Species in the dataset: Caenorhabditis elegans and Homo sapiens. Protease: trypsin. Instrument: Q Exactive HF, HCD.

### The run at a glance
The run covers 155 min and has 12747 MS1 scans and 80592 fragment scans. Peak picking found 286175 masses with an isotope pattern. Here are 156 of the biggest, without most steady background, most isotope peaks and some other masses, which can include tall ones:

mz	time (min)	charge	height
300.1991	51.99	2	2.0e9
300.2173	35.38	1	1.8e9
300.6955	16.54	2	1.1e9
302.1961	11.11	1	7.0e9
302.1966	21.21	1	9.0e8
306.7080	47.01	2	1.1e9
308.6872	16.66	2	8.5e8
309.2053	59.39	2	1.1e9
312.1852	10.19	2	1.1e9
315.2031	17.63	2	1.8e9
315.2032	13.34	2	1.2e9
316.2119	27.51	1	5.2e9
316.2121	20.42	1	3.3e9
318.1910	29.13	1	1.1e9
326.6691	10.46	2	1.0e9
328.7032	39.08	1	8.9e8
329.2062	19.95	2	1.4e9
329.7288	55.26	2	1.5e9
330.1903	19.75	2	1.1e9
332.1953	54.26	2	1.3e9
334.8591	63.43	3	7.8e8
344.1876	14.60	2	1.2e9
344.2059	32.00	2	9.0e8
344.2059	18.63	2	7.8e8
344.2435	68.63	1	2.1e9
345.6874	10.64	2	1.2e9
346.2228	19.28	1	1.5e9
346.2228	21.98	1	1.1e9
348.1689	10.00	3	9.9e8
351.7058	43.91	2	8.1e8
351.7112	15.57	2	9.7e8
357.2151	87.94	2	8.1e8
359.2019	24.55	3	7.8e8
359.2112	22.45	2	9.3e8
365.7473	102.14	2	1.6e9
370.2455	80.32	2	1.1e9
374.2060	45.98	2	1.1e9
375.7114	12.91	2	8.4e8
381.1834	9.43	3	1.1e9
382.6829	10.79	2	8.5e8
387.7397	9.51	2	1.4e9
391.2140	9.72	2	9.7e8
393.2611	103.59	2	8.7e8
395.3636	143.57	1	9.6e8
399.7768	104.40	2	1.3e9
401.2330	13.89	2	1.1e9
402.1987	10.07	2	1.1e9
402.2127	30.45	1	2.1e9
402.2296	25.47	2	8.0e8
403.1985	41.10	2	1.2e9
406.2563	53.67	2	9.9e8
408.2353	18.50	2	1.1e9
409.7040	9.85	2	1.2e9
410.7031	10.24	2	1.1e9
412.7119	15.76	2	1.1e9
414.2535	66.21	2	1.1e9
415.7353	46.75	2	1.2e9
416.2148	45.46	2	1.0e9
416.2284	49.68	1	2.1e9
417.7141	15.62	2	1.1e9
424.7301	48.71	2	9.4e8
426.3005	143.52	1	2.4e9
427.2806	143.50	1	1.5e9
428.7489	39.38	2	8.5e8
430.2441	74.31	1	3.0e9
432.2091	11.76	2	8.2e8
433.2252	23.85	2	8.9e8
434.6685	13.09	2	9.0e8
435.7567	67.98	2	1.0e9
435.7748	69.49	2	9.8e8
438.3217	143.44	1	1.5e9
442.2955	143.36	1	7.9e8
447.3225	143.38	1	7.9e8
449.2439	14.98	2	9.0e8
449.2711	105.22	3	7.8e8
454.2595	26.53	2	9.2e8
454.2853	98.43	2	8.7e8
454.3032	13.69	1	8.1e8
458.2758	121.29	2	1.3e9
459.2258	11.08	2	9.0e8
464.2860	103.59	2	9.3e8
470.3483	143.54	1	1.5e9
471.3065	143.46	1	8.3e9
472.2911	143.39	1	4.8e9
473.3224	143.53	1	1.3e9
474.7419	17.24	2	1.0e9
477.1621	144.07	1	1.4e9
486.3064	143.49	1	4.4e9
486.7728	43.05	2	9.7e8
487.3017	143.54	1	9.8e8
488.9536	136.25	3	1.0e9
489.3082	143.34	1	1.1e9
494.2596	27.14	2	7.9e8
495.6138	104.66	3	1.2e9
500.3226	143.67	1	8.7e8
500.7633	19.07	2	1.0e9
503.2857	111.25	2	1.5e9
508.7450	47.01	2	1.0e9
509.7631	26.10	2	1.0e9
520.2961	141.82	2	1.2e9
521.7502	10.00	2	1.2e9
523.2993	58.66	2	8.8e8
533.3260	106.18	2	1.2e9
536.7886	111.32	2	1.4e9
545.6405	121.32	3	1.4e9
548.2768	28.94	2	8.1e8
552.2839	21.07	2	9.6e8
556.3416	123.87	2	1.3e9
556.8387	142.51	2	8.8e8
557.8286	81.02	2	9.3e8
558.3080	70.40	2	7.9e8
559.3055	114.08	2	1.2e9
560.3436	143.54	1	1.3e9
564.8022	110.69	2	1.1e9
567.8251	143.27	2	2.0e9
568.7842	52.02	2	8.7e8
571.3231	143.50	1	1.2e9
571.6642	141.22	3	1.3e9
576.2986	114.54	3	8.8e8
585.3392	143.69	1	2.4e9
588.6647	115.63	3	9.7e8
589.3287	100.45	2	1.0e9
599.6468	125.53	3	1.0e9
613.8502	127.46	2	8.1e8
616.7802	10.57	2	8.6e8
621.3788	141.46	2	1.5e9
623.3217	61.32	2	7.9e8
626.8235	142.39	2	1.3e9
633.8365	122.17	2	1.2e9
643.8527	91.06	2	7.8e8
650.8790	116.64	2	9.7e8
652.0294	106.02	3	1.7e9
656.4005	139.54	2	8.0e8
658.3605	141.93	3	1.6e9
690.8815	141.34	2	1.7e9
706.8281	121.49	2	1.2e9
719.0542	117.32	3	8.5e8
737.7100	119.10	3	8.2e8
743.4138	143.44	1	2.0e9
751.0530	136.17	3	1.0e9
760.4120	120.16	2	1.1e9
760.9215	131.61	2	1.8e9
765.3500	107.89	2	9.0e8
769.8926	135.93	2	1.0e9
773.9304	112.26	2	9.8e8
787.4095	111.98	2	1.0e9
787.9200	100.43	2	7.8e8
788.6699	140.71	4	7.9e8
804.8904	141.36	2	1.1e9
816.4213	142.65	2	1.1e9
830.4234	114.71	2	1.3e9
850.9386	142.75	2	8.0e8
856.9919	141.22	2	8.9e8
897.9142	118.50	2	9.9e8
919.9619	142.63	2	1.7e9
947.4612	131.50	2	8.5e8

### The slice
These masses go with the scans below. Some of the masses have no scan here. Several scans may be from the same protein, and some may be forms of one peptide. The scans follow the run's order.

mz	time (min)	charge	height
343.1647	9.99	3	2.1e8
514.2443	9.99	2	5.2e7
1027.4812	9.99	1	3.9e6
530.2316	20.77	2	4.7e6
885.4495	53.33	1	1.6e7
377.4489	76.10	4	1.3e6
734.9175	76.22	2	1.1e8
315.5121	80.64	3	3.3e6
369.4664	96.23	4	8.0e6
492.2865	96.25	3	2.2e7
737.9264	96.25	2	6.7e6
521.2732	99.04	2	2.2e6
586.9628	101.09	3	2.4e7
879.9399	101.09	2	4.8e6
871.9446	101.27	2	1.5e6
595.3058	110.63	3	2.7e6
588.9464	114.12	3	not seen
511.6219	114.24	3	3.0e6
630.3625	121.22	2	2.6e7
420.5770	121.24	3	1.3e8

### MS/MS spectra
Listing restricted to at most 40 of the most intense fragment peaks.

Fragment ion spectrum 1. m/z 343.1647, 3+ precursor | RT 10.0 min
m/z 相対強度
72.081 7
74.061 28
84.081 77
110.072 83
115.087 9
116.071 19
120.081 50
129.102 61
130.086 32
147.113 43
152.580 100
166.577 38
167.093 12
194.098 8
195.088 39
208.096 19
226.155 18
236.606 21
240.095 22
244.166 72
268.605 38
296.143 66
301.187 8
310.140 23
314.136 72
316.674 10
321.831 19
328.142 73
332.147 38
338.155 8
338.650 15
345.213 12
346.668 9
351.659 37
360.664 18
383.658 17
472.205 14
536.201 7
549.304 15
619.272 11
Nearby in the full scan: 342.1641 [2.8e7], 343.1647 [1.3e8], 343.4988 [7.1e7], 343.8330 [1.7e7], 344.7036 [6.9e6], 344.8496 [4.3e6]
Leading candidate: HGHM(+15.99)GFTPK
Reliability: very strong
Next best: n/a
From: Large ribosomal subunit protein uL3 (rpl-3, P50880)
Assigned peaks: 147.11 [y(1) +K], 74.06 [y(1) 2+], 244.17 [y(2) +P], 345.21 [y(3) +T], 549.30 [y(5) +GF], 195.09 [b(2) +HG], 332.15 [b(3) +H], 166.58 [b(3) 2+], 240.10 [b(4) 2+ +M(+15.99)], 536.20 [b(5) +G], 268.61 [b(5) 2+], 129.10 [y(1)-H2O], 130.09 [y(1)-NH3], 226.16 [y(2)-H2O], 314.14 [b(3)-H2O], 472.21 [b(5)-CH4SO], 619.27 [b(6)-CH4SO], 383.66 [b(7)-H2O 2+], 167.09 [a(2)], 321.83 [parent-CH4SO 3+], 84.08 [K-NH3 immonium], 110.07 [H immonium], 120.08 [F immonium]

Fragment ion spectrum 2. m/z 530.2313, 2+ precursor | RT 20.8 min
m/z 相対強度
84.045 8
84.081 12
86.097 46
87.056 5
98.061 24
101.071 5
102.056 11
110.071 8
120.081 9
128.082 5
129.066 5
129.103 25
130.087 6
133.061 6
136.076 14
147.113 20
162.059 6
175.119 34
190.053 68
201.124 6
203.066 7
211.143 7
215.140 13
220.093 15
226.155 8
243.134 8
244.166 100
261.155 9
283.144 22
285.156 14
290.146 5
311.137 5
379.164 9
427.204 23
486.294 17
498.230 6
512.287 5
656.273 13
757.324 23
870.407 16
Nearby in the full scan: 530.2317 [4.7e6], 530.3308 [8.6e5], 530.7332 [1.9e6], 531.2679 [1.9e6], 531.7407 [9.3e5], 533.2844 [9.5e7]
Leading candidate: (+42.01)-M(+15.99)ITNDHDR
Reliability: very strong
Next best: n/a
From: Alpha-1,4 glucan phosphorylase (pygl-1, Q9N5U1)
Assigned peaks: 175.12 [y(1) +R], 290.15 [y(2) +D], 427.20 [y(3) +H], 656.27 [y(5) +ND], 757.32 [y(6) +T], 379.16 [y(6) 2+], 870.41 [y(7) +I], 190.05 [b(1) +(+42.01)-M(+15.99)], 162.06 [a(1)], 498.23 [parent-CH4SO 2+], 86.10 [L/I immonium], 87.06 [N immonium], 110.07 [H immonium]

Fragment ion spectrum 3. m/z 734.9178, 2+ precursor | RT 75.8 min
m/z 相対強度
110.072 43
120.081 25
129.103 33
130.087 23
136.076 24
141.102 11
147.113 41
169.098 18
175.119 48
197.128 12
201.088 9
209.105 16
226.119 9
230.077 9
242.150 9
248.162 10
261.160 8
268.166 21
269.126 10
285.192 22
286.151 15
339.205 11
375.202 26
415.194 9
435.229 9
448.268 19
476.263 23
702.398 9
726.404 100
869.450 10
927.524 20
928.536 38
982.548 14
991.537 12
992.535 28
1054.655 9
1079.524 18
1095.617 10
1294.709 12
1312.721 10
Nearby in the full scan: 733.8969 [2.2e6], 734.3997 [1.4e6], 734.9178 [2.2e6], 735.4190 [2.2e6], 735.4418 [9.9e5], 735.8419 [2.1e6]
Leading candidate: REELQNVIIAQR
Reliability: very strong
Next best: n/a
From: Large ribosomal subunit protein eL36 (rpl-36, P49181)
Assigned peaks: 175.12 [y(1) +R], 1312.72 [y(11)], 286.15 [b(2) +RE], 415.19 [b(3) +E], 869.45 [b(7)], 435.23 [b(7) 2+], 1095.62 [b(9) +II], 1294.71 [b(11) +AQ], 269.13 [b(2)-NH3], 726.40 [parent-NH3 2+]

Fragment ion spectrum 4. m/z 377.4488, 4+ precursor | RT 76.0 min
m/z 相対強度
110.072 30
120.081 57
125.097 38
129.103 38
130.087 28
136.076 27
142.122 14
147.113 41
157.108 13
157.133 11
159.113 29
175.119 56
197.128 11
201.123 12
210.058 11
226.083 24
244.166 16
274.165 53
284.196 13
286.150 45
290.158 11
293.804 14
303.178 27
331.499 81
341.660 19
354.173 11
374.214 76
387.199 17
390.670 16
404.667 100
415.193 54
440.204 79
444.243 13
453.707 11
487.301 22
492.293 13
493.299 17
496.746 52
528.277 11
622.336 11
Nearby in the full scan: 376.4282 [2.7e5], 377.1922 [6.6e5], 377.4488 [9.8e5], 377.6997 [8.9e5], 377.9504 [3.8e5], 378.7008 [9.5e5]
Leading candidate: none found

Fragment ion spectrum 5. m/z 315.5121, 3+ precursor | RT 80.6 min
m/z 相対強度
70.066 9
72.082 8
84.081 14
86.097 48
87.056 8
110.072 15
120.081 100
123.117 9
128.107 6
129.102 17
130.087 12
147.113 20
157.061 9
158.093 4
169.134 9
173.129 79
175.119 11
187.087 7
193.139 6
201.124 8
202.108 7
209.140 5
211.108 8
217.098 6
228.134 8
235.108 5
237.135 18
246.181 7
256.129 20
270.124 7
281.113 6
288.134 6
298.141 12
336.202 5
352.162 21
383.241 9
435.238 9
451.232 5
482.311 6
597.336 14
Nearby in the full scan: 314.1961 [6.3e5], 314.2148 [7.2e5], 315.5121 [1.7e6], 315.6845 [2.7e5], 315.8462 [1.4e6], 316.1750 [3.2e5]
Leading candidate: SLFDVHVK
Reliability: very strong
Next best: n/a
From: Alpha-1,4 glucan phosphorylase (pygl-1, Q9N5U1)
Assigned peaks: 147.11 [y(1) +K], 246.18 [y(2) +V], 383.24 [y(3) +H], 482.31 [y(4) +V], 597.34 [y(5) +D], 201.12 [b(2) +SL], 129.10 [y(1)-H2O], 130.09 [y(1)-NH3], 173.13 [a(2)], 209.14 [int VH-CO], 237.14 [int VH], 336.20 [int VHV], 352.16 [int DVH], 451.23 [int DVHV], 72.08 [V immonium], 84.08 [K-NH3 immonium], 86.10 [L/I immonium], 110.07 [H immonium], 120.08 [F immonium]

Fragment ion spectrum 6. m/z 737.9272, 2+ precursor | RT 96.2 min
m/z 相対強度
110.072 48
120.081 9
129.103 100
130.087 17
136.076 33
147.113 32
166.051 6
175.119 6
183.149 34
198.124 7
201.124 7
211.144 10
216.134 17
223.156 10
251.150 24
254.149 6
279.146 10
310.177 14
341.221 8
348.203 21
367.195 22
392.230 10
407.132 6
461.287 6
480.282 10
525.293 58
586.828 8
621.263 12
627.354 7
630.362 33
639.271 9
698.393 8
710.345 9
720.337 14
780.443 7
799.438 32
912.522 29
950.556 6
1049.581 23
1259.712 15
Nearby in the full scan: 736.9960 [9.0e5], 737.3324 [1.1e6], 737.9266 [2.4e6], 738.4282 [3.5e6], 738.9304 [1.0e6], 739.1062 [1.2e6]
Leading candidate: SKPIHLTAFLGYK
Reliability: very strong
Next best: n/a
From: Large ribosomal subunit protein uL3 (rpl-3, P50880)
Assigned peaks: 147.11 [y(1) +K], 310.18 [y(2) +Y], 367.20 [y(3) +G], 480.28 [y(4) +L], 627.35 [y(5) +F], 698.39 [y(6) +A], 799.44 [y(7) +T], 912.52 [y(8) +L], 1049.58 [y(9) +H], 525.29 [y(9) 2+], 1259.71 [y(11) +PI], 630.36 [y(11) 2+], 216.13 [b(2) +SK], 129.10 [y(1)-H2O], 130.09 [y(1)-NH3], 198.12 [b(2)-H2O], 183.15 [int PI-CO], 211.14 [int PI], 223.16 [int IH-CO], 251.15 [int IH], 348.20 [int PIH], 461.29 [int PIHL], 110.07 [H immonium], 120.08 [F immonium], 136.08 [Y immonium]

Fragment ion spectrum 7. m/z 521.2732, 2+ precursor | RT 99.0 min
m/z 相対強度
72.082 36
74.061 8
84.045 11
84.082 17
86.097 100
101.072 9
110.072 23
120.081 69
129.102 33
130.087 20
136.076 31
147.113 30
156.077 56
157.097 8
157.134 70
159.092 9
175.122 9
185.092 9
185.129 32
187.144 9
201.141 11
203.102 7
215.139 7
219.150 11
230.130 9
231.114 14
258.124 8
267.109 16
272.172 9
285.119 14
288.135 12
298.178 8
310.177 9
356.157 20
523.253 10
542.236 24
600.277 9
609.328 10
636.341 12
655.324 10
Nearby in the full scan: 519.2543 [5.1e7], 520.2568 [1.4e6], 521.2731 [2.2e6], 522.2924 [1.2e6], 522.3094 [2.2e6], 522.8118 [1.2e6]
Leading candidate: ALTTIWAEH
Reliability: very strong
Next best: n/a
From: Large ribosomal subunit protein uL3 (rpl-3, P50880)
Assigned peaks: 156.08 [y(1) +H], 285.12 [y(2) +E], 356.16 [y(3) +A], 542.24 [y(4) +W], 655.32 [y(5) +I], 185.13 [b(2) +AL], 267.11 [y(2)-H2O], 157.13 [a(2)], 185.09 [int TT-H2O], 187.14 [int LT-CO], 203.10 [int TT], 215.14 [int LT], 230.13 [int WA-CO], 258.12 [int WA], 74.06 [T immonium], 84.05 [E-H2O immonium], 86.10 [L/I immonium], 110.07 [H immonium], 159.09 [W immonium]

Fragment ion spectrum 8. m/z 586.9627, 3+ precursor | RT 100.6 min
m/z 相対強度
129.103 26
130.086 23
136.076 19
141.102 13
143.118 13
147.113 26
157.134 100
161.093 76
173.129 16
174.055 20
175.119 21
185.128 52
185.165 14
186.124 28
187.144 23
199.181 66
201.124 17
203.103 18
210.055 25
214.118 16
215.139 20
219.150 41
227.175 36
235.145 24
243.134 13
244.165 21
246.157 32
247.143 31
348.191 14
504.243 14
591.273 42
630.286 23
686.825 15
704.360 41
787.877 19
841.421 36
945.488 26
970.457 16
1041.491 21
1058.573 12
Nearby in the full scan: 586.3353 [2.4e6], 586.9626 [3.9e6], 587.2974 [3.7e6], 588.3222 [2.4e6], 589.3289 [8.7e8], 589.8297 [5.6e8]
Leading candidate: ALTTIW(+31.99)AEHLSEEAR
Reliability: strong
Next best: n/a
From: Large ribosomal subunit protein uL3 (rpl-3, P50880)
Assigned peaks: 175.12 [y(1) +R], 246.16 [y(2) +A], 504.24 [y(4) +EE], 591.27 [y(5) +S], 704.36 [y(6) +L], 841.42 [y(7) +H], 970.46 [y(8) +E], 1041.49 [y(9) +A], 630.29 [y(10) 2+ +W(+31.99)], 686.83 [y(11) 2+ +I], 787.88 [y(13) 2+ +TT], 185.13 [b(2) +AL], 157.13 [a(2)]

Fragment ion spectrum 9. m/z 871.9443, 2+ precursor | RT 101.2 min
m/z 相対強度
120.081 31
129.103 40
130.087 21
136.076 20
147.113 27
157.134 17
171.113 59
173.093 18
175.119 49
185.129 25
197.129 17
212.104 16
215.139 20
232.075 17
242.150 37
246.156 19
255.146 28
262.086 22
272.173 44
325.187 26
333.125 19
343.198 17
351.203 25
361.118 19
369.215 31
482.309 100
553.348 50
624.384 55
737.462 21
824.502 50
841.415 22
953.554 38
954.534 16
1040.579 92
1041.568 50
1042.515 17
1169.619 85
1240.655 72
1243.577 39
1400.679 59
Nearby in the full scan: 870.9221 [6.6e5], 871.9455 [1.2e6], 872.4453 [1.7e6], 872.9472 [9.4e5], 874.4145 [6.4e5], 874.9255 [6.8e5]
Leading candidate: ALTTIW(+15.99)AEHLSEEAR
Reliability: weak
Next best: n/a
From: Large ribosomal subunit protein uL3 (rpl-3, P50880), if the peptide is right
Assigned peaks: 175.12 [y(1) +R], 246.16 [y(2) +A], 841.42 [y(7)], 1243.58 [y(10) +W(+15.99)AE], 185.13 [b(2) +AL], 369.22 [b(4)-H2O], 157.13 [a(2)]

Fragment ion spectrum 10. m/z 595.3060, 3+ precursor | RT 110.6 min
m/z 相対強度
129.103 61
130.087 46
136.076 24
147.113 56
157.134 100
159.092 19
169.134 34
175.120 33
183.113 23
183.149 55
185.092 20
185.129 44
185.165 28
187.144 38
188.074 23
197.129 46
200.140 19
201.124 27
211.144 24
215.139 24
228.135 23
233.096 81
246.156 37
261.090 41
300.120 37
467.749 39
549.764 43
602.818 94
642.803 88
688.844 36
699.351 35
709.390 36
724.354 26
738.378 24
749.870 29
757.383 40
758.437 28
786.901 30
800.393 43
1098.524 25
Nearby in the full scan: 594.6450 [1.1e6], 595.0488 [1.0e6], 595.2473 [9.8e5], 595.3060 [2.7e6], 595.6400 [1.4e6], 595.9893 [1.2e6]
Against scan 8, the neutral mass is about 25.03 Da heavier. The peaks in common include scan 8's b(2), y(1) and y(2). Shifted by that mass, divided by the ion's charge: that scan's y(10) 2+ to 642.80, y(11) 2+ to 699.35, y(13) 2+ to 800.39.
Leading candidate: ALTTIWAEH(+57.02)LSEEAR
Reliability: weak
Next best: ALTTIWAE(+57.02)HLSEEAR [very weak]
Too few site-determining ions to place the modification firmly.
From: Large ribosomal subunit protein uL3 (rpl-3, P50880), if the peptide is right
Assigned peaks, assuming the first: 175.12 [y(1) +R], 246.16 [y(2) +A], 1098.52 [y(9)], 549.76 [y(9) 2+], 642.80 [y(10) 2+ +W], 699.35 [y(11) 2+ +I], 749.87 [y(12) 2+ +T], 800.39 [y(13) 2+ +T], 185.13 [b(2) +AL], 157.13 [a(2)], 159.09 [W immonium]

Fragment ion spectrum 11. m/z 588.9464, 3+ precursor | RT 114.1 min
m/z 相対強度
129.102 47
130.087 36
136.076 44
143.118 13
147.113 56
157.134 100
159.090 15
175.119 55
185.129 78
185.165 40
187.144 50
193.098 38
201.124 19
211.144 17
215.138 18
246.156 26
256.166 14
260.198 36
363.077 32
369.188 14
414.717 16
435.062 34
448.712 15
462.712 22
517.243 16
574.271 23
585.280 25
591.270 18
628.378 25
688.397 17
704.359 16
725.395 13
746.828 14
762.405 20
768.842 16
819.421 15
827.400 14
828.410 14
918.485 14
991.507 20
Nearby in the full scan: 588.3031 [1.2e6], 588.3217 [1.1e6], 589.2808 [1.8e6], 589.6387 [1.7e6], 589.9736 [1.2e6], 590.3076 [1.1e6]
Leading candidate: ALTTIWAEHLSEEAR plus a calcium ion in place of two protons (+37.947 Da), site not determined
Reliability: weak
Next best: n/a
From: Large ribosomal subunit protein uL3 (rpl-3, P50880), if the peptide is right
Assigned peaks: 175.12 [y(1) +R], 246.16 [y(2) +A], 591.27 [y(5) +SEE], 704.36 [y(6) +L], 185.13 [b(2) +AL], 157.13 [a(2)], 159.09 [W immonium]

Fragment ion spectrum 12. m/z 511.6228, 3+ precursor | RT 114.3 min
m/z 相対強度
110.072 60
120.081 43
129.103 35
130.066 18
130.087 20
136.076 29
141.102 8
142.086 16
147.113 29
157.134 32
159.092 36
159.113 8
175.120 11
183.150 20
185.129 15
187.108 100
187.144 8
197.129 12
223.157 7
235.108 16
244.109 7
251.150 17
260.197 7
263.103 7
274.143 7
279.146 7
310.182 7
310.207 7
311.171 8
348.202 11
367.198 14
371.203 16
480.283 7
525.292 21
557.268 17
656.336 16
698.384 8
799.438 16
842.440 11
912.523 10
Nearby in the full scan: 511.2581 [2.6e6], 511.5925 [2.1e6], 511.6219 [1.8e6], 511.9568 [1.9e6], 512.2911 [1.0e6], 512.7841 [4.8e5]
Compared with scan 6, the neutral mass is about 58.01 Da heavier. Shared peaks include that scan's y(1), y(2), y(3), y(4), y(6), y(7), y(8) and y(9) 2+. Moved by the same mass: that scan's b(2) to 274.14.
Leading candidate: SK(+58.01)PIHLTAFLGYK
Reliability: moderate
Next best: n/a
From: Large ribosomal subunit protein uL3 (rpl-3, P50880), if the peptide is right
Assigned peaks: 147.11 [y(1) +K], 310.18 [y(2) +Y], 367.20 [y(3) +G], 480.28 [y(4) +L], 698.38 [y(6) +AF], 799.44 [y(7) +T], 912.52 [y(8) +L], 525.29 [y(9) 2+ +H], 274.14 [b(2) +SK(+58.01)], 311.17 [b(5) 2+ +PIH], 129.10 [y(1)-H2O], 130.09 [y(1)-NH3], 348.20 [int PIH], 110.07 [H immonium], 120.08 [F immonium], 136.08 [Y immonium]

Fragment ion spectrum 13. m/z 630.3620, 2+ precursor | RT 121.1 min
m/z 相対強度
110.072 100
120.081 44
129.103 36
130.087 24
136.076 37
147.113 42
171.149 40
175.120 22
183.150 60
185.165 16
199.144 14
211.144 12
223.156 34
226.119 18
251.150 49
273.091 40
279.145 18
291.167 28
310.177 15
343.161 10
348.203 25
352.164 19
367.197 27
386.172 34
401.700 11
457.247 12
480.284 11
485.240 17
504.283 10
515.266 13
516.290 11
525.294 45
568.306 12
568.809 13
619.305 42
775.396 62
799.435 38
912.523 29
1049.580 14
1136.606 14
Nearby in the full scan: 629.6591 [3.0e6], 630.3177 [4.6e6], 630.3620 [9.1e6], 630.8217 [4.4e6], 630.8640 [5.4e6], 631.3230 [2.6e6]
Relative to scan 6, the neutral mass is about 215.13 Da lighter. Shared peaks include that scan's y(1), y(2), y(3), y(4), y(7), y(8), y(9) and y(9) 2+.
Leading candidate: PIHLTAFLGYK
Reliability: very strong
Next best: n/a
From: Large ribosomal subunit protein uL3 (rpl-3, P50880)
Assigned peaks: 147.11 [y(1) +K], 310.18 [y(2) +Y], 367.20 [y(3) +G], 480.28 [y(4) +L], 799.44 [y(7) +TAF], 912.52 [y(8) +L], 1049.58 [y(9) +H], 525.29 [y(9) 2+], 211.14 [b(2) +PI], 348.20 [b(3) +H], 129.10 [y(1)-H2O], 130.09 [y(1)-NH3], 516.29 [y(9)-H2O 2+], 183.15 [a(2)], 223.16 [int IH-CO], 251.15 [int IH], 110.07 [H immonium], 120.08 [F immonium], 136.08 [Y immonium]

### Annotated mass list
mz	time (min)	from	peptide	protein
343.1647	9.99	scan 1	HGHM(+15.99)GFTPK	rpl-3
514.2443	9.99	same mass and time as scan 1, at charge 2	HGHM(+15.99)GFTPK	rpl-3
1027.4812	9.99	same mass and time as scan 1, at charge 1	HGHM(+15.99)GFTPK	rpl-3
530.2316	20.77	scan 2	(+42.01)-M(+15.99)ITNDHDR	pygl-1
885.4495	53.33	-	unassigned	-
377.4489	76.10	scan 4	unassigned	-
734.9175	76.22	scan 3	REELQNVIIAQR	rpl-36
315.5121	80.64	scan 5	SLFDVHVK	pygl-1
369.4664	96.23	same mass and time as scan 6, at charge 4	SKPIHLTAFLGYK	rpl-3
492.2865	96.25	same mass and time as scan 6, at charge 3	SKPIHLTAFLGYK	rpl-3
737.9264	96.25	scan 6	SKPIHLTAFLGYK	rpl-3
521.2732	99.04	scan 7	ALTTIWAEH	rpl-3
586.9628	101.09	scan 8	ALTTIW(+31.99)AEHLSEEAR	rpl-3
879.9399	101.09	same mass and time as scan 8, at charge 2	ALTTIW(+31.99)AEHLSEEAR	rpl-3
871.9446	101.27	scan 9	ALTTIW(+15.99)AEHLSEEAR (only a guess)	rpl-3, if the peptide is right
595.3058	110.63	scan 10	ALTTIWAEH(+57.02)LSEEAR (uncertain)	rpl-3, if the peptide is right
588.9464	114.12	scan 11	ALTTIWAEHLSEEAR with a calcium ion in place of two protons (+37.947 Da) (unlocalised) (only a guess)	rpl-3, if the peptide is right
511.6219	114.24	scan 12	SK(+58.01)PIHLTAFLGYK (uncertain)	rpl-3, if the peptide is right
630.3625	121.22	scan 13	PIHLTAFLGYK	rpl-3
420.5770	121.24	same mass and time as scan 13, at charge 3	PIHLTAFLGYK	rpl-3

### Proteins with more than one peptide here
- Scans 1, 6, 7, 8 and 13: 5 peptides of Large ribosomal subunit protein uL3 (rpl-3, P50880). These scans cover residues 11-19, 38-50 and 101-115 of its 401 residues. Scans 9, 10, 11 and 12 may belong here too.
- Scans 2 and 5: 2 peptides of Alpha-1,4 glucan phosphorylase (pygl-1, Q9N5U1). These scans cover residues 37-44 and 599-606 of its 882 residues.